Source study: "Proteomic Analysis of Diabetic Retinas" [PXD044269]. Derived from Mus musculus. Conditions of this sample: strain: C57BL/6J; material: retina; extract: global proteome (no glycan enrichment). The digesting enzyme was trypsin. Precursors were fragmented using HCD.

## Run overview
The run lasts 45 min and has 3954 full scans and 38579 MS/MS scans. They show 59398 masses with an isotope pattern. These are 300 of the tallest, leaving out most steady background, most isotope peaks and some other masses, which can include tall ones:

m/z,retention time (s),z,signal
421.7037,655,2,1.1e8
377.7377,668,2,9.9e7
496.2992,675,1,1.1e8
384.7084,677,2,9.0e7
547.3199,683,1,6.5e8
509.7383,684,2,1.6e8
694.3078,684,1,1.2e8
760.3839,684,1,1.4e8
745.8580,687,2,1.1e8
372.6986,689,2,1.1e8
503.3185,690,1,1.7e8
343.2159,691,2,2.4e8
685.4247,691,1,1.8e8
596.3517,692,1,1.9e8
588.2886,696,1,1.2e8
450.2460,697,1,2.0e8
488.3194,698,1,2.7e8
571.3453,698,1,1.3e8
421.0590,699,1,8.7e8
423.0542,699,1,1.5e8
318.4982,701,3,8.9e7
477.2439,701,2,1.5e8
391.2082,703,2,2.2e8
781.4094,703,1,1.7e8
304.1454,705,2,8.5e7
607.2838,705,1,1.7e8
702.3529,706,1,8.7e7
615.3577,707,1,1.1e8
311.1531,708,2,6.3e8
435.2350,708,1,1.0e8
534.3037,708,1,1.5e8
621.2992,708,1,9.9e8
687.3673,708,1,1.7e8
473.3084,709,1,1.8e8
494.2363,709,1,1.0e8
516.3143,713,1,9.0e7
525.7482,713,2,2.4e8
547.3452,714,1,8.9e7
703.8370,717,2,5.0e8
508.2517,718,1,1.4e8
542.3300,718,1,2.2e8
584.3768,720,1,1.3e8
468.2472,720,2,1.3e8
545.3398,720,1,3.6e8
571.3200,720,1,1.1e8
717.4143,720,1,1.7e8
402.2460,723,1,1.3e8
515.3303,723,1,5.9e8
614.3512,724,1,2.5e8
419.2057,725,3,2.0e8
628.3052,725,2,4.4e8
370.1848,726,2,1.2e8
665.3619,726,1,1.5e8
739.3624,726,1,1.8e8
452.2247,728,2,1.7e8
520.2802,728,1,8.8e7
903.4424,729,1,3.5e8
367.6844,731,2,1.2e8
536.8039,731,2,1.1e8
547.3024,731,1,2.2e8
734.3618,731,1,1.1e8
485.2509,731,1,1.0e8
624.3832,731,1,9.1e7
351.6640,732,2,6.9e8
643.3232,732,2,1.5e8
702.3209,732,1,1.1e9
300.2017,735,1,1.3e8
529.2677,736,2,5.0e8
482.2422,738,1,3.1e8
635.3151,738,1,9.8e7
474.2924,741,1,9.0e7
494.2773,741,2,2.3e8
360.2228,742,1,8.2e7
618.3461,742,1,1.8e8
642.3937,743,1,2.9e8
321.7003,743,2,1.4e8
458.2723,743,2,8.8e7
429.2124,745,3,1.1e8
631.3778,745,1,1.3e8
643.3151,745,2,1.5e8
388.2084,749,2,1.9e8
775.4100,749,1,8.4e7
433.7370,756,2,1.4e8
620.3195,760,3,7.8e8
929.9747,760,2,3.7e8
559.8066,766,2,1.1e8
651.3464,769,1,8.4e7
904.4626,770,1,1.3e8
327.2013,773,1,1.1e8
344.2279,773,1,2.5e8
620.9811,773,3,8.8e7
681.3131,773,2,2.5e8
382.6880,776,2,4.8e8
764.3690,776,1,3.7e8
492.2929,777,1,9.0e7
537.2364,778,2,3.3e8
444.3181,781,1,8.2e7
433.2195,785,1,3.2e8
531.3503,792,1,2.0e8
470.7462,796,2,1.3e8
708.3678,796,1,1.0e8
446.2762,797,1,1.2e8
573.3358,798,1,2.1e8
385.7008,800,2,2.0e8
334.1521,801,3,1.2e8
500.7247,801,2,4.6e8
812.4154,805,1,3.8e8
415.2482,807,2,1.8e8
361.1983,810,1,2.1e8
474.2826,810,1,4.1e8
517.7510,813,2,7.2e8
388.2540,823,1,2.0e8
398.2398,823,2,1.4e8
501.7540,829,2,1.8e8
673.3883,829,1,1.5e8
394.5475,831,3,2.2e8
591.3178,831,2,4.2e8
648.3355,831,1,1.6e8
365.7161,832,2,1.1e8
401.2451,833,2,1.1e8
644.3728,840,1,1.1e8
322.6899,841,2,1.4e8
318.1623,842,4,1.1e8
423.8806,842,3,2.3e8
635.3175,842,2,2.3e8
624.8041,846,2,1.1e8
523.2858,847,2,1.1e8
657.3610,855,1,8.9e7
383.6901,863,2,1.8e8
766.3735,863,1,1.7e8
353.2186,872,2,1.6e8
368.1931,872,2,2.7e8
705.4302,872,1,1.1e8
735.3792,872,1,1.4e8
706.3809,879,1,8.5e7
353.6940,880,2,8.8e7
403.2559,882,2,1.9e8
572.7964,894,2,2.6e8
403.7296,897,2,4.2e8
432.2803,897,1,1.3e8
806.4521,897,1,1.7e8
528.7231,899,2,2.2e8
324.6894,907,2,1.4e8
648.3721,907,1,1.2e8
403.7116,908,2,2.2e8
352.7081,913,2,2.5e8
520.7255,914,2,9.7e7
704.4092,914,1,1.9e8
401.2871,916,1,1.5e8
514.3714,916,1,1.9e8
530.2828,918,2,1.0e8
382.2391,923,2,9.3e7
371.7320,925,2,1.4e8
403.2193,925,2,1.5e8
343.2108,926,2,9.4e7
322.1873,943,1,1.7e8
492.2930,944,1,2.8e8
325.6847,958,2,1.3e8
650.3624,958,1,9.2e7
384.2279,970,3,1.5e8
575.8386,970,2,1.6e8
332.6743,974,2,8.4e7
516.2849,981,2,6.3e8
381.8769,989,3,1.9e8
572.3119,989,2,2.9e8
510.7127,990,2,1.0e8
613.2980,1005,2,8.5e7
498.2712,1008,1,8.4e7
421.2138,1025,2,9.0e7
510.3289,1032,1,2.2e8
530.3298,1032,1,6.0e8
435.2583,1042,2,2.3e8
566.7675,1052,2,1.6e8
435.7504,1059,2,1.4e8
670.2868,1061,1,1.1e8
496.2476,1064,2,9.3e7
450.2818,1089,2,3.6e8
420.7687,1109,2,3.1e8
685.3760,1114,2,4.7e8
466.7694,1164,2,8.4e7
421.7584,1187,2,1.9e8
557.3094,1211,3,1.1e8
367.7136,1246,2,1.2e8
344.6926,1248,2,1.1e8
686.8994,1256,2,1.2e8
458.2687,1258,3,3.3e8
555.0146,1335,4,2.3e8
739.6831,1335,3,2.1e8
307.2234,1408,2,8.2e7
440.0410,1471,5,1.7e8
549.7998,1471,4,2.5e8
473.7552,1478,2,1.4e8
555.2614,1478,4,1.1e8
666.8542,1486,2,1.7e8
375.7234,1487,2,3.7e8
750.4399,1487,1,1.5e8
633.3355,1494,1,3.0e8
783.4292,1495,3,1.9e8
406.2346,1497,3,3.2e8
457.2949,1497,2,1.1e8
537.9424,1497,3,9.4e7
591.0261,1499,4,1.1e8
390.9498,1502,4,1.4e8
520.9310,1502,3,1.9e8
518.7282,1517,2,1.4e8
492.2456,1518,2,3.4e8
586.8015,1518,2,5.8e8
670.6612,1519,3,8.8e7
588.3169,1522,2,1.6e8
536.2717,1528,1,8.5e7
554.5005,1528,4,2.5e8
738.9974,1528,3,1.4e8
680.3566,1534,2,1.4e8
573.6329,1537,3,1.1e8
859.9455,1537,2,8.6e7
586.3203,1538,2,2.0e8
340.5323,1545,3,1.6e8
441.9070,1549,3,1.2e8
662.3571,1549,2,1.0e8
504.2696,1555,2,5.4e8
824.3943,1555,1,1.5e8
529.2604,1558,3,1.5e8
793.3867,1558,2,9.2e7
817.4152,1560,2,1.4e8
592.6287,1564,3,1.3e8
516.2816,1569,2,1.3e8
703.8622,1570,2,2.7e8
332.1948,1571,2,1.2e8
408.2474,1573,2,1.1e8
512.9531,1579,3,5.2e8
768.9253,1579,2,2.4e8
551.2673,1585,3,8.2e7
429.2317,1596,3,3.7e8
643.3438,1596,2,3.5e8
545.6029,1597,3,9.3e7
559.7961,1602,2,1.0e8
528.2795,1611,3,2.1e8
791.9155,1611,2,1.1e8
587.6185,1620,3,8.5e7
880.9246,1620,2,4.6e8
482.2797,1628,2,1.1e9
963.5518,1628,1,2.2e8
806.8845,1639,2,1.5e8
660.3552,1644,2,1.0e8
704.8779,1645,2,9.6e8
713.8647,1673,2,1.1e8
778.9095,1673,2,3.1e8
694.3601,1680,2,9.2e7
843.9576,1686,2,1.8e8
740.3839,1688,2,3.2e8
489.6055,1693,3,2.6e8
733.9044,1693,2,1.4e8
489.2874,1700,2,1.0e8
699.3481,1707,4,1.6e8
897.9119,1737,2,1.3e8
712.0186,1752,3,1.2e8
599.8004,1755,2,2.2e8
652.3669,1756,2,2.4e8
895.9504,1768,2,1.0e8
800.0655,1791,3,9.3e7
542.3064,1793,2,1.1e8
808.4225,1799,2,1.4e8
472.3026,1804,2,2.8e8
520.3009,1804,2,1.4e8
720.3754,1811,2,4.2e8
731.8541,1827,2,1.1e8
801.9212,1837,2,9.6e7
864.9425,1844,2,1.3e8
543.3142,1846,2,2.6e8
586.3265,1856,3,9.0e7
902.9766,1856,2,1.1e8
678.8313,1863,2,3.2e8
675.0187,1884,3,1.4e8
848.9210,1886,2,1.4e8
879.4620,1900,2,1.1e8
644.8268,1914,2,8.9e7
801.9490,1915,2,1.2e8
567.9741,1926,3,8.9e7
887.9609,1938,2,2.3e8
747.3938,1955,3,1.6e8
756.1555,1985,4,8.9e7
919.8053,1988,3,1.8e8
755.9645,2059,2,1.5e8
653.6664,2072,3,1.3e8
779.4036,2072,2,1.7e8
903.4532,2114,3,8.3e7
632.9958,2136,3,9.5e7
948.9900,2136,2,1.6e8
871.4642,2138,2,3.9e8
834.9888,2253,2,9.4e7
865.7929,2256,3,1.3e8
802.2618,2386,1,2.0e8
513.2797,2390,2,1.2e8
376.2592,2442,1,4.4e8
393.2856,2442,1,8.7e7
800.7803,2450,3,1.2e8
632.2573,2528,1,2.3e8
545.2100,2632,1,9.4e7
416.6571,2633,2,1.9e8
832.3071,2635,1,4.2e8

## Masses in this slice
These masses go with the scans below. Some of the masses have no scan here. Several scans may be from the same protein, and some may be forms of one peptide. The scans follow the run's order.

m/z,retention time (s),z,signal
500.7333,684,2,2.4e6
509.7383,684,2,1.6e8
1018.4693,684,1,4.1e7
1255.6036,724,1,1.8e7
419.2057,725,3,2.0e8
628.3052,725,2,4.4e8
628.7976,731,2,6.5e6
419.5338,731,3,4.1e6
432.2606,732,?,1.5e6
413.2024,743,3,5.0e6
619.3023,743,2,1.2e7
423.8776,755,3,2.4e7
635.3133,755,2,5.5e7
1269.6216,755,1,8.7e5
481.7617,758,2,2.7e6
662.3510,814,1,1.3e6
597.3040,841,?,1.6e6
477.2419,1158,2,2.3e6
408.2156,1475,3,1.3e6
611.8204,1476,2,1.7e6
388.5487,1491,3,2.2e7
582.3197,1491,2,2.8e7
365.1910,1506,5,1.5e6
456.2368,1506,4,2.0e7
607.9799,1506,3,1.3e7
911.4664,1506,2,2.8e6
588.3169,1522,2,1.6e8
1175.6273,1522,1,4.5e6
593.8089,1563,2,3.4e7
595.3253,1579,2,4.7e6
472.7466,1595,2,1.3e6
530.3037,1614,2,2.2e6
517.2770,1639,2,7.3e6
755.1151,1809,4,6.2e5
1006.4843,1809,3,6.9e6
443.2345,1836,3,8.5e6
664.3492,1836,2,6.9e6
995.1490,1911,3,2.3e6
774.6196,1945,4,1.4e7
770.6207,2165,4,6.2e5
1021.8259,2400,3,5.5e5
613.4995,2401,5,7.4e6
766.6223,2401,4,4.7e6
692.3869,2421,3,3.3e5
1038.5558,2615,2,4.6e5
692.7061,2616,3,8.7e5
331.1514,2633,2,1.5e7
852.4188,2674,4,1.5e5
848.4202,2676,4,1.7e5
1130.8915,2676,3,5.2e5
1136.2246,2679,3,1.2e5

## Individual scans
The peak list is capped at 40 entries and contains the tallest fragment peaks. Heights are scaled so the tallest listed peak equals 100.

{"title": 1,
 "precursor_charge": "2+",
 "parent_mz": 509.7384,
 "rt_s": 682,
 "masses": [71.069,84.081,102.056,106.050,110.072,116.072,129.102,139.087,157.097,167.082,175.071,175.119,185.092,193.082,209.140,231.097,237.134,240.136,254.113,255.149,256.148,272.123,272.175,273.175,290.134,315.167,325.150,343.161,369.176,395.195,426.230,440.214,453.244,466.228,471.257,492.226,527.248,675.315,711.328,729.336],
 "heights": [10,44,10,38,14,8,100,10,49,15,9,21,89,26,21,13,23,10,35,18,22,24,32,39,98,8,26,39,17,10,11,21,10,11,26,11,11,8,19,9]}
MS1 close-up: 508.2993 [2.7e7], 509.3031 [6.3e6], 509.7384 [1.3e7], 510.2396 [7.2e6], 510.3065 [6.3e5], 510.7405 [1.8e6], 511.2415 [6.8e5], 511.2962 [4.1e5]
Assignment: EEKPSSAPSS, highly likely, 90%
Annotated peaks: 290.134 [y3], 84.081 [Imm-K-NH3], 343.161 [y4-H2O], 106.050 [y1], 193.082 [y2], 272.123 [y3-H2O], 440.214 [int. PSSAP], 711.328 [b7-H2O], 369.176 [b3-H2O], 231.097 [a2], 527.248 [int. PSSAPS], 466.228 [b4-H2O], 102.056 [a1], 175.071 [y2-H2O], 729.336 [b7]

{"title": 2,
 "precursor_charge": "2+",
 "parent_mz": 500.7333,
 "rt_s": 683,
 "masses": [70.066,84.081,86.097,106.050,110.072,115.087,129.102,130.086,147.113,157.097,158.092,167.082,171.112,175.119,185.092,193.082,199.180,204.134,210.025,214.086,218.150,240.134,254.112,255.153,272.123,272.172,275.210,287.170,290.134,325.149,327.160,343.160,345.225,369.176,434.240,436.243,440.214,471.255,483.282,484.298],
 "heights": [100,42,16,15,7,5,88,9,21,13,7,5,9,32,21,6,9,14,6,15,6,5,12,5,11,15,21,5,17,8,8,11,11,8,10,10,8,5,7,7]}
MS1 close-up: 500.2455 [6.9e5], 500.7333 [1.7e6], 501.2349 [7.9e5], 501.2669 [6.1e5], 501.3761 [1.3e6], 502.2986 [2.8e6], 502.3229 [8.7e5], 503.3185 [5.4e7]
Assignment: (-18.01)-EEKPSSAPSS, less likely, 30%
Annotated peaks: 70.066 [Imm-P], 84.081 [Imm-K-NH3], 290.134 [y3], 106.050 [y1], 343.160 [y4-H2O], 272.123 [y3-H2O], 369.176 [b3], 440.214 [int. PSSAP], 193.082 [y2]

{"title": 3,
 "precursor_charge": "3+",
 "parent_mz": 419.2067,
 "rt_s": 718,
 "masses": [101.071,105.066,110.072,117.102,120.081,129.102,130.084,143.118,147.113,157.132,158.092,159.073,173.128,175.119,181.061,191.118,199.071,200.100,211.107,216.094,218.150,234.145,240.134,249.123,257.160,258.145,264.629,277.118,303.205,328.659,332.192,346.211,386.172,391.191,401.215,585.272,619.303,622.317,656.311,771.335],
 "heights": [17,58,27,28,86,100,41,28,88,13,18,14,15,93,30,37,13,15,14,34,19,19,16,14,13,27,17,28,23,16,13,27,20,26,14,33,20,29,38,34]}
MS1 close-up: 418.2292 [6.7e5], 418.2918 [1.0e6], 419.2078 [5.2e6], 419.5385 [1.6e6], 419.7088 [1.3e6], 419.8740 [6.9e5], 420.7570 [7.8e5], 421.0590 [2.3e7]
Assignment: VQSGLDAGHSER, almost certain, 99%
Annotated peaks: 175.119 [y1], 656.311 [y6], 771.335 [y7], 585.272 [y5], 258.145 [int. SGL], 110.072 [Imm-H], 391.191 [y3], 386.172 [y7++], 158.092 [y1-NH3], 264.629 [y4++], 101.071 [Imm-Q], 240.134 [int. SGL-H2O], 328.659 [y6++], 211.107 [b2-NH3]

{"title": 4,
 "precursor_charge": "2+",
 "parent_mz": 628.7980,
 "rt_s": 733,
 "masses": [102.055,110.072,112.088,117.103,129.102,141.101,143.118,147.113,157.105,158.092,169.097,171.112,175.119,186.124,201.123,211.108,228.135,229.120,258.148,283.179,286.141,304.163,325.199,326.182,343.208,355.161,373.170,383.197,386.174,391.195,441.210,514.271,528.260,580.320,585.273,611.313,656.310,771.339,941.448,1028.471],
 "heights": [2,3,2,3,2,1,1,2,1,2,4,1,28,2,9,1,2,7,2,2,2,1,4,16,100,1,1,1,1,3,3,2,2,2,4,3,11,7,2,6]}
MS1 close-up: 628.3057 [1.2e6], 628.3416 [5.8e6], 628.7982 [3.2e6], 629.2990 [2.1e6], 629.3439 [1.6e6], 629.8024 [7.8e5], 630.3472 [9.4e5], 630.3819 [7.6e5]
Relative to scan 3, this peptide measures about 0.98 Da heavier. Recurring here: that scan's y1, y3, y5, y6, y7 and y7++.
Assignment: VQ(+0.98)SGLDAGHSER, almost certain, 98%
Annotated peaks: 175.119 [y1], 656.310 [y6], 201.123 [a2], 229.120 [b2], 771.339 [y7], 1028.471 [y10], 585.273 [y5], 110.072 [Imm-H], 391.195 [y3], 941.448 [y9], 158.092 [y1-NH3], 528.260 [y4], 102.055 [Imm-E], 286.141 [int. GLD], 112.088 [Imm-R-NH3], 373.170 [b4], 211.108 [b2-H2O], 355.161 [b4-H2O], 386.174 [y7++], 304.163 [y2]

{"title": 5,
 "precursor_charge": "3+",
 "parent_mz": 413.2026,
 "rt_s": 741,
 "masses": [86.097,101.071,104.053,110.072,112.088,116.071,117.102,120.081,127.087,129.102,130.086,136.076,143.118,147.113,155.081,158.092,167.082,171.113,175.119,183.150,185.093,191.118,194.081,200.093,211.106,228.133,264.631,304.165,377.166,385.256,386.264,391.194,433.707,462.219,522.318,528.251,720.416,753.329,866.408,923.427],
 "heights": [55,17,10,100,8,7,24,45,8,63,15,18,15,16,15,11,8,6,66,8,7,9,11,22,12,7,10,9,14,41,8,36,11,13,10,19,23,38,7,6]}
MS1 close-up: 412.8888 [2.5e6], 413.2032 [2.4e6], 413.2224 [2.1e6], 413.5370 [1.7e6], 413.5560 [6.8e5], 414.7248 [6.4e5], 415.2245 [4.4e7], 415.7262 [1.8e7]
Against scan 3, this peptide measures about 18.01 Da lighter. Recurring here: that scan's y1, y3 and y4++. Moved by the same mass, divided by the ion's charge: that scan's y7 to 753.329, y7++ to 377.166.
Assignment: VQSGLD(-18.01)AGHSER, highly likely, 85%
Annotated peaks: 110.072 [Imm-H], 175.119 [y1], 86.097 [Imm-L/I], 753.329 [y7], 391.194 [y3], 528.251 [y4], 101.071 [Imm-Q], 143.118 [int. GL-CO], 377.166 [y7++], 462.219 [y9++], 211.106 [b2-NH3], 158.092 [y1-NH3], 433.707 [y8++], 264.631 [y4++], 304.165 [y2], 112.088 [Imm-R-NH3], 866.408 [y8], 228.133 [b2], 923.427 [y9], 171.113 [int. GL]

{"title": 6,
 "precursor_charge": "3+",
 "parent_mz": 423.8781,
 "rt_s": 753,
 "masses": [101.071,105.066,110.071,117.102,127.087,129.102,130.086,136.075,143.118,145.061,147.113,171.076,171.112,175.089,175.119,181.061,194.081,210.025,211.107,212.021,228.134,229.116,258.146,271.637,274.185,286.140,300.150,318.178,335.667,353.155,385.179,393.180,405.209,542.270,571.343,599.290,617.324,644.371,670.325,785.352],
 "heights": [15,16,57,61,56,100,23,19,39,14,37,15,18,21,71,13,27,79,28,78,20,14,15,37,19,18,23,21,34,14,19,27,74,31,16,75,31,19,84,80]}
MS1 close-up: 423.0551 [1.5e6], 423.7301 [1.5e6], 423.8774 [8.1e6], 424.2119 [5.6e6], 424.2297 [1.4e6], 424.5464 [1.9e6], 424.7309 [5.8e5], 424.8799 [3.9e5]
Relative to scan 3, the neutral mass is about 14.01 Da heavier. The peaks in common include that scan's y1. Moved by the same mass, divided by the ion's charge: scan 3's y3 to 405.209, y4++ to 271.637, y5 to 599.290, y6 to 670.325, y6++ to 335.667.
Assignment: VQSGLDAGHSE(+14.02)R, highly likely, 90%
Annotated peaks: 670.325 [y6], 785.352 [y7], 599.290 [y5], 405.209 [y3], 175.119 [y1], 110.071 [Imm-H], 143.118 [int. GL-CO], 271.637 [y4++], 335.667 [y6++], 542.270 [y4], 211.107 [b2-NH3], 393.180 [y7++], 300.150 [y5++], 318.178 [y2], 228.134 [b2], 286.140 [int. GLD], 171.112 [int. GL], 258.146 [int. SGL], 101.071 [Imm-Q], 353.155 [int. AGHS], 145.061 [int. SG]

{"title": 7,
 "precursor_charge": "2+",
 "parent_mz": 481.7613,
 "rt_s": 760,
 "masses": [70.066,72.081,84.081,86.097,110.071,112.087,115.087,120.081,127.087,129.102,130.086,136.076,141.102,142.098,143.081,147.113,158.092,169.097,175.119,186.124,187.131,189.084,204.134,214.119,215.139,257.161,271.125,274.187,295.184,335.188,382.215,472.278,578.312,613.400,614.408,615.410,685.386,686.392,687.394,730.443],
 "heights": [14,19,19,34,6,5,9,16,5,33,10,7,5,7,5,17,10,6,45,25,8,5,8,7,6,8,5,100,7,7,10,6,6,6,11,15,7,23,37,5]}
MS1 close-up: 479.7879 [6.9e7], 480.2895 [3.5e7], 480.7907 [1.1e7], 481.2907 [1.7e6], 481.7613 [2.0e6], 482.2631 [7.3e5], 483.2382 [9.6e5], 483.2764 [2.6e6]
Assignment: AALESGVSTK, highly likely, 90%
Annotated peaks: 86.097 [Imm-L/I], 129.102 [y1-H2O], 84.081 [Imm-K-NH3], 72.081 [Imm-V], 147.113 [y1], 130.086 [y1-NH3], 115.087 [a2], 335.188 [y3], 578.312 [y6], 143.081 [b2]

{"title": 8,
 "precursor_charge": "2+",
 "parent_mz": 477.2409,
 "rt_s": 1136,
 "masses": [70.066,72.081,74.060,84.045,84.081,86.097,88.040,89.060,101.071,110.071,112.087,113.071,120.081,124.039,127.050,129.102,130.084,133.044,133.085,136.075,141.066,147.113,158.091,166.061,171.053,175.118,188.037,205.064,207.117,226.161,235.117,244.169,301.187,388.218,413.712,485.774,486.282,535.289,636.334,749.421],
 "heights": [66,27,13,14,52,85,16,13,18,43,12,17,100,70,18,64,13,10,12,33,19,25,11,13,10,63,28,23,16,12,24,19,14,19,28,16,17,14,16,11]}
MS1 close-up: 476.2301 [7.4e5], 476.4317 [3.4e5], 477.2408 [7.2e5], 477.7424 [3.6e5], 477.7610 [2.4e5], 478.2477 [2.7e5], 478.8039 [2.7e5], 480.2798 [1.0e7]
Assignment: GM(+15.99)LTFSGPK, almost certain, 99%
Annotated peaks: 120.081 [Imm-F], 86.097 [Imm-L/I], 70.066 [Imm-P], 129.102 [y1-H2O], 84.081 [Imm-K-NH3], 147.113 [y1], 205.064 [b2], 388.218 [y4], 141.066 [b2-CH4SO], 244.169 [y2], 636.334 [y6], 535.289 [y5], 301.187 [y3], 74.060 [Imm-T], 749.421 [y7]

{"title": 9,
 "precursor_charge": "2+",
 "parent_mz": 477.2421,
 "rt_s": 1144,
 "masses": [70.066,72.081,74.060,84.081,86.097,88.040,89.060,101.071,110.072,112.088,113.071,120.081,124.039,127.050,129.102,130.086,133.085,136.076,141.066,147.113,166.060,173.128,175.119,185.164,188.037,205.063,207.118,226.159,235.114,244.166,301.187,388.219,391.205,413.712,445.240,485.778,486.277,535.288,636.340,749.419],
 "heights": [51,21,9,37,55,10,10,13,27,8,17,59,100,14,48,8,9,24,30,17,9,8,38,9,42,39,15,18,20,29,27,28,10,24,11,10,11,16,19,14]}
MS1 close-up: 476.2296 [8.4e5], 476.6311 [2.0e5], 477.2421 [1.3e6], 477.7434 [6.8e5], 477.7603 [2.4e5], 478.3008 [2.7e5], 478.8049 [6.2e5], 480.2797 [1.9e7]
Same precursor as scan 8 and at about the same time. The peaks in common include scan 8's b2, y1, y2, y3, y4, y5, y6 and y7.
Assignment: GM(+15.99)LTFSGPK, almost certain, 99%
Annotated peaks: 120.081 [Imm-F], 86.097 [Imm-L/I], 70.066 [Imm-P], 129.102 [y1-H2O], 205.063 [b2], 84.081 [Imm-K-NH3], 141.066 [b2-CH4SO], 244.166 [y2], 388.219 [y4], 301.187 [y3], 636.340 [y6], 147.113 [y1], 535.288 [y5], 749.419 [y7], 445.240 [parent-CH4SO++], 74.060 [Imm-T], 130.086 [y1-NH3]

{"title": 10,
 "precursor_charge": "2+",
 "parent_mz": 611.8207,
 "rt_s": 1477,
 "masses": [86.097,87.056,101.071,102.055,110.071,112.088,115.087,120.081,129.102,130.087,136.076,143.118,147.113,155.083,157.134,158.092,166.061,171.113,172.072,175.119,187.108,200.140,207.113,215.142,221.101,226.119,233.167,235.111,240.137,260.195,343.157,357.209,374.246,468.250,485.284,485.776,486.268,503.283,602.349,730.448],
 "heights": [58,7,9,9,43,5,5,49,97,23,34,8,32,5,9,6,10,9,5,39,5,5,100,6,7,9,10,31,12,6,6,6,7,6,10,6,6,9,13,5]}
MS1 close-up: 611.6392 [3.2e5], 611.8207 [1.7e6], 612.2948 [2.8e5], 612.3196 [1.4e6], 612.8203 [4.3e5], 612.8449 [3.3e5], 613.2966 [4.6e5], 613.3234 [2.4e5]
Assignment: SFEEKVENLK, almost certain, 99%
Annotated peaks: 207.113 [a2], 129.102 [y1-H2O], 86.097 [Imm-L/I], 120.081 [Imm-F], 147.113 [y1], 235.111 [b2], 130.087 [y1-NH3], 602.349 [y5], 102.055 [Imm-E], 503.283 [y4], 374.246 [y3], 87.056 [Imm-N], 260.195 [y2], 357.209 [y3-NH3], 730.448 [y6]

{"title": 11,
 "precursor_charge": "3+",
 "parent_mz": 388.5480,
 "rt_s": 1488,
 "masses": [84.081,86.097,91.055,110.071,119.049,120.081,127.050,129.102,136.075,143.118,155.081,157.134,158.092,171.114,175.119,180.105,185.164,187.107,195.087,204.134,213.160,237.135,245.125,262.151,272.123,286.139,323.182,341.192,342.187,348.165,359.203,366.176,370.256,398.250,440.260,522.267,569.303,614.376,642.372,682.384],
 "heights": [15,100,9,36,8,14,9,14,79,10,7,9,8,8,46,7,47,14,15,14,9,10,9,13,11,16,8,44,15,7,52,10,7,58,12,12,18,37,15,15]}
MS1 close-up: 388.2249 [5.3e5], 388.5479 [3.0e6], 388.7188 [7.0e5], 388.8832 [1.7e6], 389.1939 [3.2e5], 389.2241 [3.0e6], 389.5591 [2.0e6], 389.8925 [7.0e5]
Assignment: RALGPFYPSR, almost certain, 99%
Annotated peaks: 86.097 [Imm-L/I], 136.075 [Imm-Y], 398.250 [b4], 359.203 [y3], 175.119 [y1], 341.192 [y3-H2O], 614.376 [a6], 642.372 [b6], 120.081 [Imm-F], 262.151 [y2], 522.267 [y4], 143.118 [int. LG-CO], 245.125 [y2-NH3], 158.092 [y1-NH3], 171.114 [int. LG], 370.256 [a4], 155.081 [int. GP], 180.105 [y3++]

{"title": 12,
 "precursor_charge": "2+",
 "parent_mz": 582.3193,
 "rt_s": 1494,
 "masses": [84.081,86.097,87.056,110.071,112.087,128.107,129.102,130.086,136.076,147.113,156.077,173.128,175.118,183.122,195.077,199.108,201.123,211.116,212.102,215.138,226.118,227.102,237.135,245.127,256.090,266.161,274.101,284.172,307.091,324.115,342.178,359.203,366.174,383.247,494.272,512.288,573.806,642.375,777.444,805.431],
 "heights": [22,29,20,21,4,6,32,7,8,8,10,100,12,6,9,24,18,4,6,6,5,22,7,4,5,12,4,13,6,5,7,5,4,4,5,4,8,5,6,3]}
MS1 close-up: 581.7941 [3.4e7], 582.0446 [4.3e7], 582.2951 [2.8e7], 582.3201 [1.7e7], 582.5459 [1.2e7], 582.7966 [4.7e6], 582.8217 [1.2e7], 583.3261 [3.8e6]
The same neutral mass as scan 11, at another charge and at about the same time. Shared peaks include scan 11's b6, y1 and y3.
Assignment: RALGPFYPSR, highly likely, 90%
Annotated peaks: 86.097 [Imm-L/I], 175.118 [y1], 136.076 [Imm-Y], 573.806 [parent-NH3++], 342.178 [y3-NH3], 777.444 [a7], 642.375 [b6], 359.203 [y3], 112.087 [Imm-R-NH3], 245.127 [y2-NH3], 211.116 [b2-NH3], 805.431 [b7]

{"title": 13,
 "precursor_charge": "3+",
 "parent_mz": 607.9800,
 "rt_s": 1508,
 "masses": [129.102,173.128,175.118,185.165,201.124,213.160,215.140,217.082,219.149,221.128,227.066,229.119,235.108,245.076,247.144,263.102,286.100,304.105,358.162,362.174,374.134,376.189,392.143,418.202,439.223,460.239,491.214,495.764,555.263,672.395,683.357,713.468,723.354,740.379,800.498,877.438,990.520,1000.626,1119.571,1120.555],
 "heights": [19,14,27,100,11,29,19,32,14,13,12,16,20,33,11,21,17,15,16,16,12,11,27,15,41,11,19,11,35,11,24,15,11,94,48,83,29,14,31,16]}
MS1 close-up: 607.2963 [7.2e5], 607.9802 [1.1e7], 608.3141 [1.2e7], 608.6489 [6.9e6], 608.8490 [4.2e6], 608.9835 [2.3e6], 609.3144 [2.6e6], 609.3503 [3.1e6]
Assignment: VLEDFVEIHGKHNER, almost certain, 99%
Annotated peaks: 185.165 [a2], 740.379 [y6], 877.438 [y7], 439.223 [y7++], 555.263 [y4], 245.076 [int. ED], 217.082 [int. ED-CO], 1119.571 [y9], 213.160 [b2], 990.520 [y8], 392.143 [int. EDF], 175.118 [y1], 683.357 [y5], 263.102 [int. DF], 235.108 [int. DF-CO], 491.214 [int. EDFV], 358.162 [int. LED], 362.174 [int. DFV], 229.119 [int. VE], 418.202 [y3], 219.149 [int. FV-CO], 374.134 [int. EDF-H2O], 227.066 [int. ED-H2O], 460.239 [int. HGKH], 376.189 [int. FVE], 723.354 [y6-NH3], 201.124 [int. VE-CO], 247.144 [int. FV], 495.764 [y8++]

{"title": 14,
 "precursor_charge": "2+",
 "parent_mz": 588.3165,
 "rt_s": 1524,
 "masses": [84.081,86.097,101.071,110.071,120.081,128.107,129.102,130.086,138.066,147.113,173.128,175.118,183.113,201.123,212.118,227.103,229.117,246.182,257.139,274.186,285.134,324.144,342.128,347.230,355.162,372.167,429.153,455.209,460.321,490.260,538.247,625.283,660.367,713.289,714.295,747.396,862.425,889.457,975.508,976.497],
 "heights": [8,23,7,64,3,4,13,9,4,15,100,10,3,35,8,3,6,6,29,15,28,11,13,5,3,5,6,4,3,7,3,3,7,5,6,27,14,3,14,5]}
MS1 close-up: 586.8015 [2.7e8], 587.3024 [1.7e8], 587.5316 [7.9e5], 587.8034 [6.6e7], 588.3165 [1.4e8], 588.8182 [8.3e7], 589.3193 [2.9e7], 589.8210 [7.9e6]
Assignment: TVLDSGISEVR, almost certain, 99%
Annotated peaks: 173.128 [a2], 201.123 [b2], 747.396 [y7], 86.097 [Imm-L/I], 274.186 [y2], 975.508 [y9], 862.425 [y8], 175.118 [y1], 660.367 [y6], 490.260 [y4], 229.117 [int. LD], 183.113 [b2-H2O]

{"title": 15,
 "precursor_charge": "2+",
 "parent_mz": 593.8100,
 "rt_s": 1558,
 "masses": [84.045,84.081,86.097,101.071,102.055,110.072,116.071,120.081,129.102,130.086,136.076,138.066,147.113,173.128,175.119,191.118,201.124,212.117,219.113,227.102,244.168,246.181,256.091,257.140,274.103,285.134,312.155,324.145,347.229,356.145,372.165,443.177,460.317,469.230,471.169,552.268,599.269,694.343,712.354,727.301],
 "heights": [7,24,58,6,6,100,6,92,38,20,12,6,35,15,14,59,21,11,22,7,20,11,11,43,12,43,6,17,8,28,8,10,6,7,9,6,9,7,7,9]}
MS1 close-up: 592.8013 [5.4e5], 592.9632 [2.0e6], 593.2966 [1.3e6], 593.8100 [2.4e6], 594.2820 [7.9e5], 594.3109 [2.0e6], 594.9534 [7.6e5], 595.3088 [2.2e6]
Assignment: HFSPE(+14.02)DLTVK, highly likely, 85%
Annotated peaks: 110.072 [Imm-H], 120.081 [Imm-F], 86.097 [Imm-L/I], 257.140 [a2], 285.134 [b2], 129.102 [y1-H2O], 147.113 [y1], 356.145 [int. PE(+14.02)D], 84.081 [Imm-K-NH3], 201.124 [int. TV], 130.086 [y1-NH3], 173.128 [int. TV-CO], 246.181 [y2], 443.177 [int. SPE(+14.02)D], 727.301 [b6], 372.165 [b3], 347.229 [y3], 469.230 [int. PE(+14.02)DL], 460.317 [y4]

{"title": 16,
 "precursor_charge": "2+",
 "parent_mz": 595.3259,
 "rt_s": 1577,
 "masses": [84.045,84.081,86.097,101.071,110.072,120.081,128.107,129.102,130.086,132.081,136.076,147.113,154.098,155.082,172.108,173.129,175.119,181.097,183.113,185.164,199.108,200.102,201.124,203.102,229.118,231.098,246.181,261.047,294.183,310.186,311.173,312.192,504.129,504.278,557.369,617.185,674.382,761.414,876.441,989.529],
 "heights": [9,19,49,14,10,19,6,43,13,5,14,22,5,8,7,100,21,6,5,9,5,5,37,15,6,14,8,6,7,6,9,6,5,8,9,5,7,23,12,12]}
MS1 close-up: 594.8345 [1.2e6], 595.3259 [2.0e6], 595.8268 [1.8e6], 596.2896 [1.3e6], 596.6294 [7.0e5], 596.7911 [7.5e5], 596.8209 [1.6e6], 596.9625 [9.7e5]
Against scan 14, the neutral mass is about 14.02 Da heavier. Shared peaks include scan 14's b2 and y1. Shifted by that mass: scan 14's y4 to 504.278, y6 to 674.382, y7 to 761.414, y8 to 876.441, y9 to 989.529.
Assignment: TVLDSGISE(+14.02)VR, highly likely, 85%
Annotated peaks: 173.129 [a2], 86.097 [Imm-L/I], 201.124 [b2], 761.414 [y7], 175.119 [y1], 203.102 [int. SE(+14.02)-CO], 231.098 [int. SE(+14.02)], 876.441 [y8], 989.529 [y9], 504.278 [y4], 674.382 [y6], 229.118 [int. LD], 183.113 [b2-H2O]

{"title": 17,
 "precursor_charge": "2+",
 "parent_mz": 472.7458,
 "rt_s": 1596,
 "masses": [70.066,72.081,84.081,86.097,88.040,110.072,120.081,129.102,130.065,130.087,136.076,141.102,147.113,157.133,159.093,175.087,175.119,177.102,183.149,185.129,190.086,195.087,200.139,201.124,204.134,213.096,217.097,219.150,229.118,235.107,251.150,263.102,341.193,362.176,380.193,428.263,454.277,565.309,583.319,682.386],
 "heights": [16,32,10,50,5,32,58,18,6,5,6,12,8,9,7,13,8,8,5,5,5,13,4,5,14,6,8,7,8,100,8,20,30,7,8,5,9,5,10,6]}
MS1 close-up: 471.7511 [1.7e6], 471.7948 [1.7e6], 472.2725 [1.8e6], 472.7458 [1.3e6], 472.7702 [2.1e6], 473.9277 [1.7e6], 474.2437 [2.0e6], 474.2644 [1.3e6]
Assignment: DFVEIHGK, almost certain, 99%
Annotated peaks: 235.107 [a2], 120.081 [Imm-F], 86.097 [Imm-L/I], 72.081 [Imm-V], 110.072 [Imm-H], 341.193 [y3], 263.102 [b2], 129.102 [y1-H2O], 204.134 [y2], 195.087 [int. HG], 583.319 [y5], 84.081 [Imm-K-NH3], 454.277 [y4], 147.113 [y1], 251.150 [int. IH], 229.118 [int. VE], 380.193 [int. EIH], 682.386 [y6], 88.040 [a1], 130.087 [y1-NH3], 201.124 [int. VE-CO], 565.309 [y5-H2O]

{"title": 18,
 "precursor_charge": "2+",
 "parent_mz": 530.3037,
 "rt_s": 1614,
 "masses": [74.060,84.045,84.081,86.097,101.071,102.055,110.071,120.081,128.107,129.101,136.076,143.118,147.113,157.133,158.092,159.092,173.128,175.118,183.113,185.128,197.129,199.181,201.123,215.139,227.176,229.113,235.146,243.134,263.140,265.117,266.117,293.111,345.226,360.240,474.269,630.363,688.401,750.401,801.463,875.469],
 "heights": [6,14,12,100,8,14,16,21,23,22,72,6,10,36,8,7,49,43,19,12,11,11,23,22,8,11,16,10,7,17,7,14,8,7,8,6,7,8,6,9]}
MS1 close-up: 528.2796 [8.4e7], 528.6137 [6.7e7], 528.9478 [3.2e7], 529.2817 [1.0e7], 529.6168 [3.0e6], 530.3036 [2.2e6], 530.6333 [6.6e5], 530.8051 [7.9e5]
Assignment: ALGSTWAVVR, highly likely, 90%
Annotated peaks: 86.097 [Imm-L/I], 175.118 [y1], 157.133 [a2], 185.128 [b2], 875.469 [y8], 158.092 [y1-NH3], 159.092 [Imm-W], 630.363 [y5], 74.060 [Imm-T]

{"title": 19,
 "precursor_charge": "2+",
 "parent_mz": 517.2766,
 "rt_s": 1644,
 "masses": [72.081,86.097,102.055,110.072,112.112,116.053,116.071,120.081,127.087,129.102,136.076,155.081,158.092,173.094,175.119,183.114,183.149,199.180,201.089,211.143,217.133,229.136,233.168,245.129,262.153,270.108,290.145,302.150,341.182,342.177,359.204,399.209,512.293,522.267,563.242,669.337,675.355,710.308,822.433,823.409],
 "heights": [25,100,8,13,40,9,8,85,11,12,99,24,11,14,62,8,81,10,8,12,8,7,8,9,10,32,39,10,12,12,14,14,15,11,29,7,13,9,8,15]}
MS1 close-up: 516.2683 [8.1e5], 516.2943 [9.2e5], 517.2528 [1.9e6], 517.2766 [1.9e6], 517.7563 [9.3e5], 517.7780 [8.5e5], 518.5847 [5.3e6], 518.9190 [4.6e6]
Against scan 11, the neutral mass is about 130.08 Da lighter. The peaks in common include that scan's y1, y2, y3 and y4. Shifted by that mass: that scan's b6 to 512.293 (b5 here).
Assignment: (+26.02)-ALGPFYPSR, highly likely, 85%
Annotated peaks: 86.097 [Imm-L/I], 136.076 [Imm-Y], 120.081 [Imm-F], 183.149 [a2], 175.119 [y1], 155.081 [int. GP], 823.409 [y7], 512.293 [b5], 359.204 [y3], 675.355 [b6], 211.143 [b2], 342.177 [y3-NH3], 127.087 [int. GP-CO], 158.092 [y1-NH3], 522.267 [y4], 262.153 [y2], 302.150 [int. GPF], 245.129 [y2-NH3], 669.337 [y5]

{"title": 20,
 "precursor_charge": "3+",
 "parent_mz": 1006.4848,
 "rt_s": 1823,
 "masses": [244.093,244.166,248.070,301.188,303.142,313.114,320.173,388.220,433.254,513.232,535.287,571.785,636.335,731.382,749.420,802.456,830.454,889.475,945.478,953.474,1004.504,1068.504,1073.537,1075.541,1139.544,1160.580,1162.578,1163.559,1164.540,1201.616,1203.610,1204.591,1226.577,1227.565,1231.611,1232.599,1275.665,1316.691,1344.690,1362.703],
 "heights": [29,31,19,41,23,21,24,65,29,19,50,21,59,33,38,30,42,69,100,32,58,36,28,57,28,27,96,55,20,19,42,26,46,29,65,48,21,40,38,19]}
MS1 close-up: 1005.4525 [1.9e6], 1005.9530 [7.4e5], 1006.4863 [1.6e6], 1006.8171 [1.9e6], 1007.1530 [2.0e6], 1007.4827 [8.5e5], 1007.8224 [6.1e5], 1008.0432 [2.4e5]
Relative to scan 9, this peptide measures about 2063.96 Da heavier. Shared peaks include scan 9's y2, y3, y4, y5, y6 and y7.
Assignment: YRLPSNVDQSALSC(+57.02)SLSADGM(+15.99)LTFSGPK, almost certain, 99%
Annotated peaks: 945.478 [b8], 1162.578 [y12-CH4SO], 889.475 [y9-CH4SO], 388.220 [y4], 1231.611 [b11], 636.335 [y6], 1004.504 [y10-CH4SO], 1075.541 [y11-CH4SO], 535.287 [y5], 1226.577 [y12], 830.454 [b7], 1203.610 [a11], 301.188 [y3], 1316.691 [a12], 1344.690 [b12], 749.420 [y7], 1068.504 [y10], 731.382 [b6], 953.474 [y9], 244.166 [y2], 802.456 [a7], 244.093 [int. DQ], 433.254 [b3], 1073.537 [b9], 1139.544 [y11], 1160.580 [b10], 320.173 [b2], 303.142 [b2-NH3], 571.785 [b10-H2O++], 1275.665 [y13-CH4SO], 513.232 [int. PSNVD], 248.070 [int. SC(+57.02)]

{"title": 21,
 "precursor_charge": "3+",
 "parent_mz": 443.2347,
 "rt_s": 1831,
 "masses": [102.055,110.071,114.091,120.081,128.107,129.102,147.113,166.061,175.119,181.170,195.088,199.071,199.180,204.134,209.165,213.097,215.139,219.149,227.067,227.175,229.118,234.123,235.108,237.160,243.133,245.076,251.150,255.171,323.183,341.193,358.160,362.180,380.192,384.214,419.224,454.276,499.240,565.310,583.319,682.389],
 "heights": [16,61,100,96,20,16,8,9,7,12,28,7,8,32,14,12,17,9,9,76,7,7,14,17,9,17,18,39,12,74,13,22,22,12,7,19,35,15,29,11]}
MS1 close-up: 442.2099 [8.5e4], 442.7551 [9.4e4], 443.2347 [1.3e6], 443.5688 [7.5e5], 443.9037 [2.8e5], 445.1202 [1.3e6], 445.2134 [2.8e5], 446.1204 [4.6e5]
Relative to scan 17, the neutral mass is about 383.21 Da heavier. The peaks in common include scan 17's y1, y2, y3, y4, y5 and y6.
Assignment: (+42.01)-VLEDFVEIHGK, highly likely, 90%
Annotated peaks: 114.091 [a1], 120.081 [Imm-F], 227.175 [a2], 341.193 [y3], 110.071 [Imm-H], 255.171 [b2], 499.240 [b4], 204.134 [y2], 583.319 [y5], 195.088 [int. HG], 380.192 [int. EIH], 362.180 [int. EIH-H2O], 454.276 [y4], 251.150 [int. IH], 215.139 [int. LE-CO], 237.160 [b2-H2O], 245.076 [int. ED], 129.102 [y1-H2O], 102.055 [Imm-E], 565.310 [y5-H2O], 358.160 [int. LED], 323.183 [y3-H2O], 384.214 [b3], 682.389 [y6], 243.133 [int. LE], 227.067 [int. ED-H2O], 147.113 [y1], 229.118 [int. VE]

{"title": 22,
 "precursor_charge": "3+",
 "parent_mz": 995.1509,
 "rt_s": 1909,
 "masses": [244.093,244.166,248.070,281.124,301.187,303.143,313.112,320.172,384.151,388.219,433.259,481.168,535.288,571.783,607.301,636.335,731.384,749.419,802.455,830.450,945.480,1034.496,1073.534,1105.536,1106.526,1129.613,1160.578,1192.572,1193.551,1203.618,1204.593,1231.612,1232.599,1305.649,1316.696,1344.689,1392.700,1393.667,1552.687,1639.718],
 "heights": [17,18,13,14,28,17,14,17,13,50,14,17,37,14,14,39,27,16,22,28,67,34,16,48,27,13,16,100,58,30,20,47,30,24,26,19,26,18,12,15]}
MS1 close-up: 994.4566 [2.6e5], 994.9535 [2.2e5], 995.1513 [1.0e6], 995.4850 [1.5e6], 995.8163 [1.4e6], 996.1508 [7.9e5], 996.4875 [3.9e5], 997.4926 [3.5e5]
Relative to scan 20, the neutral mass is about 34.00 Da lighter. Recurring here: scan 20's b11, b12, y2, y3, y4, y5, y6 and y7. Moved by the same mass: scan 20's y10 to 1034.496, y11 to 1105.536, y12 to 1192.572.
Assignment: YRLPSNVDQSALSC(+57.02)SLSAD(-18.01)GMLTFSGPK, highly likely, 85%
Annotated peaks: 1192.572 [y12], 945.480 [b8], 388.219 [y4], 1105.536 [y11], 1231.612 [b11], 636.335 [y6], 535.288 [y5], 1034.496 [y10], 1203.618 [a11], 830.450 [b7], 301.187 [y3], 731.384 [b6], 1316.696 [a12], 1305.649 [y13], 802.455 [a7], 1344.689 [b12], 244.166 [y2], 244.093 [int. DQ], 320.172 [b2], 303.143 [b2-NH3], 749.419 [y7], 1073.534 [b9], 1160.578 [b10], 571.783 [b10-H2O++], 607.301 [b11-H2O++], 433.259 [b3], 313.112 [int. SAD(-18.01)G], 248.070 [int. SC(+57.02)]

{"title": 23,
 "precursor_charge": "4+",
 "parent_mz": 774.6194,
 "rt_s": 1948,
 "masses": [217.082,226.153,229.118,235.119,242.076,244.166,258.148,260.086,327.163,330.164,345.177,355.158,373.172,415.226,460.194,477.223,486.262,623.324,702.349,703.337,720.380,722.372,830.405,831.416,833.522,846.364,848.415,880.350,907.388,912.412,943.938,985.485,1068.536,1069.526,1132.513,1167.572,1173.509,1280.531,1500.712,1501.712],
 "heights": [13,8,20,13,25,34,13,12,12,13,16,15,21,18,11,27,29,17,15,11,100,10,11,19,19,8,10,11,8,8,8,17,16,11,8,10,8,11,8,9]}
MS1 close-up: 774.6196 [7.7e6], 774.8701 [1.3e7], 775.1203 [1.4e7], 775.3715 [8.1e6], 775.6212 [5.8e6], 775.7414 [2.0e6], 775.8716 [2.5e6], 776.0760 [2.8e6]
Assignment: TVLDSGISELM(+15.99)THMWFVM(+15.99)HQPHAGNPK, about even, 40% or TVLDSGISELMTHM(+15.99)WFVM(+15.99)HQPHAGNPK, about even, 40% or TVLDSGISELM(+15.99)THM(+15.99)WFVMHQPHAGNPK, less likely, 5%
Annotated peaks for the first candidate: 720.380 [y7], 244.166 [y2], 486.262 [y5], 242.076 [int. DSG-H2O], 831.416 [y8-NH3], 415.226 [y4], 985.485 [y9], 623.324 [y6], 235.119 [y5-NH3++], 330.164 [int. ISE], 260.086 [int. DSG], 703.337 [y7-NH3], 848.415 [y8], 1132.513 [y10], 226.153 [y2-H2O]

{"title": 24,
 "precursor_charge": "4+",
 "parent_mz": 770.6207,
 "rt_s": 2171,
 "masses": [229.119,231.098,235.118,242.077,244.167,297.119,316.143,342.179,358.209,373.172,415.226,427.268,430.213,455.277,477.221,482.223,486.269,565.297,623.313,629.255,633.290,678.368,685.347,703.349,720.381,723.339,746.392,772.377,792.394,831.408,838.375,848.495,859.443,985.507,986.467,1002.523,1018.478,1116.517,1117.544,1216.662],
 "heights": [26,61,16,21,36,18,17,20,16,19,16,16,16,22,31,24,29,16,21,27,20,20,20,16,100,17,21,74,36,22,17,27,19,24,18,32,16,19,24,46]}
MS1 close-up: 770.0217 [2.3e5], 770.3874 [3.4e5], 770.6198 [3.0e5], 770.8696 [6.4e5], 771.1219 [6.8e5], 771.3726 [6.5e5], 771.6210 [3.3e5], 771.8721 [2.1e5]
Assignment: TVLDSGISELMTHMWFVM(+15.99)HQPHAGNPK, about even, 40% or TVLDSGISELMTHM(+15.99)WFVMHQPHAGNPK, less likely, 25% or TVLDSGISELM(+15.99)THMWFVMHQPHAGNPK, less likely, 25%
Annotated peaks for the first candidate: 720.381 [y7], 244.167 [y2], 477.221 [int. PHAGN], 486.269 [y5], 985.507 [y9], 831.408 [y8-NH3], 373.172 [int. LDSG], 1116.517 [b19++], 358.209 [y3], 415.226 [y4], 703.349 [y7-NH3]

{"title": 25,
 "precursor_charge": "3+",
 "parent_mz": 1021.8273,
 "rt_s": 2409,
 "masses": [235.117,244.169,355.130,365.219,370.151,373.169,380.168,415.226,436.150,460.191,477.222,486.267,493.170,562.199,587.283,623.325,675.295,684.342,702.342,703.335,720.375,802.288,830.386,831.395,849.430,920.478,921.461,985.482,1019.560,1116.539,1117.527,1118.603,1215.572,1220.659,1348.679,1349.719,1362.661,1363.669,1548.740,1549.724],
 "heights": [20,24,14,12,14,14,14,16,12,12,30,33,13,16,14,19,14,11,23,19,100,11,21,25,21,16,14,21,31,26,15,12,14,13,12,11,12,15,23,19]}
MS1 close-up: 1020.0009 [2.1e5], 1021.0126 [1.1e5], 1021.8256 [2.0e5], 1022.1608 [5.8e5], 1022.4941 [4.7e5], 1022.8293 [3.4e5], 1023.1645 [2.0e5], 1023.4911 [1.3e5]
Assignment: TVLDSGISELMTHMWFVMHQPHAGNPK, highly likely, 90%
Annotated peaks: 720.375 [y7], 486.267 [y5], 477.222 [int. PHAGN], 1116.539 [y10], 831.395 [y8-NH3], 244.169 [y2], 1548.740 [y13], 985.482 [y9], 623.325 [y6], 415.226 [y4], 1363.669 [y12 isotope], 380.168 [int. HAGN], 370.151 [int. MTH], 373.169 [int. LDSG], 1362.661 [y12]

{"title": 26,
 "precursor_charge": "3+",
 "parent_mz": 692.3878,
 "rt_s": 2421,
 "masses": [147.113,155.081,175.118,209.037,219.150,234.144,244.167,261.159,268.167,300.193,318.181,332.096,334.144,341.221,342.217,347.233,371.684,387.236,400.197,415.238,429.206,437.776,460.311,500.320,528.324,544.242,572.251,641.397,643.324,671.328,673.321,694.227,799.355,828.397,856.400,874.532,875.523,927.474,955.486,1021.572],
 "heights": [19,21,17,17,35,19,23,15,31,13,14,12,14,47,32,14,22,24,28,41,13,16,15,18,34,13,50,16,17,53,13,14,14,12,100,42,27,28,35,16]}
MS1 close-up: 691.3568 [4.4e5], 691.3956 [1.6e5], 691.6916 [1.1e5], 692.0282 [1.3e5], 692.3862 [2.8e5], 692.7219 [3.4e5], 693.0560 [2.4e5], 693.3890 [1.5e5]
Assignment: M(+15.99)LT(-18.01)PMVAGGVVFPGLFLLSK, less likely, 25% or MLT(-18.01)PM(+15.99)VAGGVVFPGLFLLSK, less likely, 15%
Annotated peaks for the first candidate: 856.400 [b9], 671.328 [b6], 572.251 [b5], 874.532 [y8], 955.486 [b10], 268.167 [int. PGL], 927.474 [a10], 147.113 [y1], 234.144 [y2], 641.397 [int. PGLFLL], 437.776 [y8++], 460.311 [y4], 347.233 [y3], 318.181 [int. GLF]

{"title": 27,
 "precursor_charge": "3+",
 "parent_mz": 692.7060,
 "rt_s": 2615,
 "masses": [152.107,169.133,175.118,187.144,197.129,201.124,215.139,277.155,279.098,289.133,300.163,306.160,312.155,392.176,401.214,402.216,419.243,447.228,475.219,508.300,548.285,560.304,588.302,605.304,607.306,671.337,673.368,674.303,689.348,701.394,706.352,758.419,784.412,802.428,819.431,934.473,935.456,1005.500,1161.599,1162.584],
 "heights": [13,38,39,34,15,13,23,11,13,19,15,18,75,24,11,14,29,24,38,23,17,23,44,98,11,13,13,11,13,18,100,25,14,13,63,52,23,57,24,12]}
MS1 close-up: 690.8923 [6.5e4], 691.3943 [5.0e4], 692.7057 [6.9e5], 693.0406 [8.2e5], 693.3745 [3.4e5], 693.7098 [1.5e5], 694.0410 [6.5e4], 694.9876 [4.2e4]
Assignment: LTPVDYLLGVADLTGELMR, almost certain, 99%
Annotated peaks: 706.352 [y6], 605.304 [y5], 312.155 [int. PVD], 819.431 [y7], 1005.500 [y9], 934.473 [y8], 588.302 [int. PVDYL], 175.118 [y1], 475.219 [int. PVDY], 187.144 [a2], 419.243 [y3], 1161.599 [y11], 215.139 [b2], 289.133 [y2-NH3], 306.160 [y2], 548.285 [y4], 197.129 [b2-H2O], 784.412 [b7-H2O], 402.216 [y3-NH3], 279.098 [int. DY], 671.337 [b6-H2O], 689.348 [b6], 802.428 [b7], 277.155 [int. YL], 401.214 [y7-H2O++]

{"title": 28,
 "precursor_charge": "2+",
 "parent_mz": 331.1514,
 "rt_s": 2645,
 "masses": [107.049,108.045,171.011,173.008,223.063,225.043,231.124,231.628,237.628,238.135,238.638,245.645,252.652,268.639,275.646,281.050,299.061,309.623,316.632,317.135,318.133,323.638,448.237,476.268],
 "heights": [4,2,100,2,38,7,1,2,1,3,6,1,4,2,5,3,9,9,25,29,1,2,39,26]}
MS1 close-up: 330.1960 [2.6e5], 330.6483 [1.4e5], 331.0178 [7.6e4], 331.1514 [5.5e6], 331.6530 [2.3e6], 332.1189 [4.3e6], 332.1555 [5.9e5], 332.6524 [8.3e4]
Assignment: none found

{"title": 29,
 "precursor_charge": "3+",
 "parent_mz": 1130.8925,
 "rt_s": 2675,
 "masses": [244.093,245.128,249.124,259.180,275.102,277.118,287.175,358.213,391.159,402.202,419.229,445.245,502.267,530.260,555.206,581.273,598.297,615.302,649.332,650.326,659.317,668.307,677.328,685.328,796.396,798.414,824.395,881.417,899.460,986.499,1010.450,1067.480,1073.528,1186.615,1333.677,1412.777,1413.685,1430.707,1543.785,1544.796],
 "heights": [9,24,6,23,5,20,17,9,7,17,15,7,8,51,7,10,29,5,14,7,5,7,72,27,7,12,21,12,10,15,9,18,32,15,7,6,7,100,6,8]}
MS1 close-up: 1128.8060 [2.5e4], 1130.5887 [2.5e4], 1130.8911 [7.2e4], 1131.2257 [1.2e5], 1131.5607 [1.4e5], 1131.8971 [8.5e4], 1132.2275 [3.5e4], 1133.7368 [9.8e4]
Assignment: (+26.02)-LFDQFFGEGLFEYDLLPFLSSTISPYYR, highly likely, 90%
Annotated peaks: 677.328 [b5], 530.260 [b4], 1073.528 [y9], 598.297 [y4], 685.328 [y5], 245.128 [int. PF], 259.180 [a2], 824.395 [b6], 277.118 [int. FE], 1067.480 [b9], 287.175 [b2], 402.202 [b3], 986.499 [y8], 1186.615 [y10], 649.332 [a5], 881.417 [b7], 798.414 [y6], 899.460 [y7], 581.273 [y4-NH3], 358.213 [int. LPF], 1010.450 [b8], 244.093 [int. DQ], 502.267 [a4], 668.307 [y5-NH3], 1333.677 [y11], 796.396 [a6], 391.159 [int. FDQ], 445.245 [int. PFLS], 555.206 [int. FEYD], 249.124 [int. FE-CO], 659.317 [b5-H2O]

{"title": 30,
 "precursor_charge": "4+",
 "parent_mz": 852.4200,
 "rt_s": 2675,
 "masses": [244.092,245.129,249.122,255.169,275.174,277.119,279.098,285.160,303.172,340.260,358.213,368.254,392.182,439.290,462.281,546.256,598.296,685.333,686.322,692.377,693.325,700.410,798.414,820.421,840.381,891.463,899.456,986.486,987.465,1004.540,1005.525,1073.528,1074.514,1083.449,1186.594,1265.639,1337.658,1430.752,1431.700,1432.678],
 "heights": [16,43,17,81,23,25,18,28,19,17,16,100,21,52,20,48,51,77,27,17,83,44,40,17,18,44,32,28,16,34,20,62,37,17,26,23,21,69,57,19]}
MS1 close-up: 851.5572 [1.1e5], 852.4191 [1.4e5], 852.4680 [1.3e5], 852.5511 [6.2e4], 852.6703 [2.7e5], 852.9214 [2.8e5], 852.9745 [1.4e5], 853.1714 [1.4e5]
Assignment: (+42.01)-LFDQFFGEGLFEYDLLPFLSSTISPYYR, about even, 40%
Annotated peaks: 693.325 [b5], 685.333 [y5], 1430.752 [y12], 1073.528 [y9], 598.296 [y4], 546.256 [b4], 245.129 [int. PF], 798.414 [y6], 899.456 [y7], 285.160 [b2-H2O], 986.486 [y8], 1186.594 [y10], 277.119 [int. FE], 275.174 [a2], 392.182 [int. YDL], 303.172 [b2], 279.098 [int. YD], 840.381 [b6], 249.122 [int. FE-CO], 244.092 [int. DQ], 358.213 [int. LPF]

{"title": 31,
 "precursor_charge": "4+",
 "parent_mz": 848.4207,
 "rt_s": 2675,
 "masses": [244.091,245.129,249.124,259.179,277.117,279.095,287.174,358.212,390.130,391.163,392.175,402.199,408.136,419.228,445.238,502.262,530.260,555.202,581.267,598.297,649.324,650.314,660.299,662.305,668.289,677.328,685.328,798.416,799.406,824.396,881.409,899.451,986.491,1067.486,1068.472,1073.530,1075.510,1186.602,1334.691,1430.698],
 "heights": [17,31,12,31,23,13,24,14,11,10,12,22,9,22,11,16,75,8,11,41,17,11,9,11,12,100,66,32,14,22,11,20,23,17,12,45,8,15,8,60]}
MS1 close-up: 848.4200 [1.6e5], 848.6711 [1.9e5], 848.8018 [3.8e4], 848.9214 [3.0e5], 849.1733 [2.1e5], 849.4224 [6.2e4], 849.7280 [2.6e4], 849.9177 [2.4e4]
Same neutral mass as scan 29, in a different charge state and at about the same time. Recurring here: that scan's b9, y4, y5, y6, y7, y8, y9 and y10.
Assignment: (+26.02)-LFDQFFGEGLFEYDLLPFLSSTISPYYR, highly likely, 90%
Annotated peaks: 677.328 [b5], 530.260 [b4], 685.328 [y5], 1073.530 [y9], 598.297 [y4], 798.416 [y6], 245.129 [int. PF], 259.179 [a2], 287.174 [b2], 277.117 [int. FE], 986.491 [y8], 824.396 [b6], 402.199 [b3], 899.451 [y7], 1067.486 [b9], 244.091 [int. DQ], 502.262 [a4], 1186.602 [y10], 358.212 [int. LPF], 279.095 [int. YD], 249.124 [int. FE-CO], 390.130 [int. EYD-H2O], 881.409 [b7], 581.267 [y4-NH3], 391.163 [int. FDQ], 660.299 [b5-NH3], 408.136 [int. EYD]

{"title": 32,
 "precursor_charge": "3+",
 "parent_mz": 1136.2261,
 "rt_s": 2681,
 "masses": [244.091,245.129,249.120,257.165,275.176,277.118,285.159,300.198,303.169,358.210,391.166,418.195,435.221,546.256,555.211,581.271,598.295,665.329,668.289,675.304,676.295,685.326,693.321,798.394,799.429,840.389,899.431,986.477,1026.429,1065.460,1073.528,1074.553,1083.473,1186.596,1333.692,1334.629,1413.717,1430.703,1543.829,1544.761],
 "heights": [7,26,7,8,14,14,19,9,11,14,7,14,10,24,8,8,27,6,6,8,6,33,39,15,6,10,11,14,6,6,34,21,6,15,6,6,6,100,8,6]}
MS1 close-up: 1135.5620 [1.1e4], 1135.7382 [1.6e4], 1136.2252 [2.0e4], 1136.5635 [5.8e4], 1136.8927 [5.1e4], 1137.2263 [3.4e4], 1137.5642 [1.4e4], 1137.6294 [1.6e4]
Against scan 29, the neutral mass is about 16.00 Da heavier. Recurring here: that scan's y4, y5, y8, y9, y10 and y11. Moved by the same mass: scan 29's b2 to 303.169, b3 to 418.195, b4 to 546.256, b5 to 693.321, b6 to 840.389.
Assignment: (+42.01)-LFDQFFGEGLFEYDLLPFLSSTISPYYR, highly likely, 90%
Annotated peaks: 1430.703 [y12], 693.321 [b5], 1073.528 [y9], 685.326 [y5], 598.295 [y4], 245.129 [int. PF], 546.256 [b4], 285.159 [b2-H2O], 1186.596 [y10], 275.176 [a2], 418.195 [b3], 986.477 [y8], 358.210 [int. LPF], 277.118 [int. FE], 303.169 [b2], 840.389 [b6], 435.221 [int. FLSS], 581.271 [y4-NH3], 1543.829 [y13], 675.304 [b5-H2O], 244.091 [int. DQ], 249.120 [int. FE-CO], 665.329 [a5], 676.295 [b5-NH3], 1083.473 [b9], 1333.692 [y11], 1413.717 [y12-NH3], 1065.460 [b9-H2O]

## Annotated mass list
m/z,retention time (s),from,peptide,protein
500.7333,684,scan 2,(-18.01)-EEKPSSAPSS (only a guess),"Cryaa, if the peptide is right"
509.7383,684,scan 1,EEKPSSAPSS,Cryaa
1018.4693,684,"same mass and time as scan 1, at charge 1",EEKPSSAPSS,Cryaa
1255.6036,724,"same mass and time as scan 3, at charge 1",VQSGLDAGHSER,Cryaa
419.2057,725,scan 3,VQSGLDAGHSER,Cryaa
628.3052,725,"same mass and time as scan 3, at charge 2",VQSGLDAGHSER,Cryaa
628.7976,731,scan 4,VQ(+0.98)SGLDAGHSER,Cryaa
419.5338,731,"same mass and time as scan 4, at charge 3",VQ(+0.98)SGLDAGHSER,Cryaa
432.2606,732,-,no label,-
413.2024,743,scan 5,VQSGLD(-18.01)AGHSER,Cryaa
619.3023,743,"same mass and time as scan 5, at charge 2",VQSGLD(-18.01)AGHSER,Cryaa
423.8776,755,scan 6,VQSGLDAGHSE(+14.02)R,Cryaa
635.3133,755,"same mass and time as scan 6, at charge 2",VQSGLDAGHSE(+14.02)R,Cryaa
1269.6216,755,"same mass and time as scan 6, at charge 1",VQSGLDAGHSE(+14.02)R,Cryaa
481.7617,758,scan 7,AALESGVSTK,Mpp2
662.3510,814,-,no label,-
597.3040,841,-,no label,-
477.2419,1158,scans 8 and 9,GM(+15.99)LTFSGPK,Cryaa
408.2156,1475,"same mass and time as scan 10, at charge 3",SFEEKVENLK,Tpd52
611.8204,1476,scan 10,SFEEKVENLK,Tpd52
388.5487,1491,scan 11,RALGPFYPSR,Cryaa
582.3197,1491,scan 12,RALGPFYPSR,Cryaa
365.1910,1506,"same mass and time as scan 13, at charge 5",VLEDFVEIHGKHNER,Cryaa
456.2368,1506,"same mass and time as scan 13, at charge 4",VLEDFVEIHGKHNER,Cryaa
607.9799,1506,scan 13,VLEDFVEIHGKHNER,Cryaa
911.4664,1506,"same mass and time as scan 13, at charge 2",VLEDFVEIHGKHNER,Cryaa
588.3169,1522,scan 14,TVLDSGISEVR,a variant or close relative of Cryaa
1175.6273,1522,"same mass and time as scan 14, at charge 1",TVLDSGISEVR,a variant or close relative of Cryaa
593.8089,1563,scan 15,HFSPE(+14.02)DLTVK,Cryaa
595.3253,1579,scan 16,TVLDSGISE(+14.02)VR,a variant or close relative of Cryaa
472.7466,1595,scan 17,DFVEIHGK,Cryaa
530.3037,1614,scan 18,ALGSTWAVVR,Tlcd3b
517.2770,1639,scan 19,(+26.02)-ALGPFYPSR,Cryaa
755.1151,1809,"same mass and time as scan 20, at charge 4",YRLPSNVDQSALSC(+57.02)SLSADGM(+15.99)LTFSGPK,Cryaa
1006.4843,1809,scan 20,YRLPSNVDQSALSC(+57.02)SLSADGM(+15.99)LTFSGPK,Cryaa
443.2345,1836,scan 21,(+42.01)-VLEDFVEIHGK,Cryaa
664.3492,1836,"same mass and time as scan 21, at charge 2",(+42.01)-VLEDFVEIHGK,Cryaa
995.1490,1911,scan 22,YRLPSNVDQSALSC(+57.02)SLSAD(-18.01)GMLTFSGPK,Cryaa
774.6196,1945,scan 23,TVLDSGISELM(+15.99)THMWFVM(+15.99)HQPHAGNPK (site uncertain),Cryaa
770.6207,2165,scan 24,TVLDSGISELMTHMWFVM(+15.99)HQPHAGNPK (site uncertain),Cryaa
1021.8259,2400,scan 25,TVLDSGISELMTHMWFVMHQPHAGNPK,Cryaa
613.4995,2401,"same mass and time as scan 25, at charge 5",TVLDSGISELMTHMWFVMHQPHAGNPK,Cryaa
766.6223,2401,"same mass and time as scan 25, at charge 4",TVLDSGISELMTHMWFVMHQPHAGNPK,Cryaa
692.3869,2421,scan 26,M(+15.99)LT(-18.01)PMVAGGVVFPGLFLLSK (only a guess),"Tlcd3b, if the peptide is right"
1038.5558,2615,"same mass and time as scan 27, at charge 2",LTPVDYLLGVADLTGELMR,Tsnax
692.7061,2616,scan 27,LTPVDYLLGVADLTGELMR,Tsnax
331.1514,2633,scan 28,no label,-
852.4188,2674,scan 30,(+42.01)-LFDQFFGEGLFEYDLLPFLSSTISPYYR (only a guess),"Cryaa, if the peptide is right"
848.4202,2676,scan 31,(+26.02)-LFDQFFGEGLFEYDLLPFLSSTISPYYR,Cryaa
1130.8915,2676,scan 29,(+26.02)-LFDQFFGEGLFEYDLLPFLSSTISPYYR,Cryaa
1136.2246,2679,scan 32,(+42.01)-LFDQFFGEGLFEYDLLPFLSSTISPYYR,Cryaa

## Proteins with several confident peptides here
- Scans 1, 3, 4, 5, 6, 8, 9, 11, 12, 13, 14, 15, 16, 17, 19, 20, 21, 22, 23, 24, 25, 29, 31 and 32: 13 peptides of Alpha-crystallin A chain (Cryaa, P24622) or of its close relatives. Scans 2 and 30 may belong here too.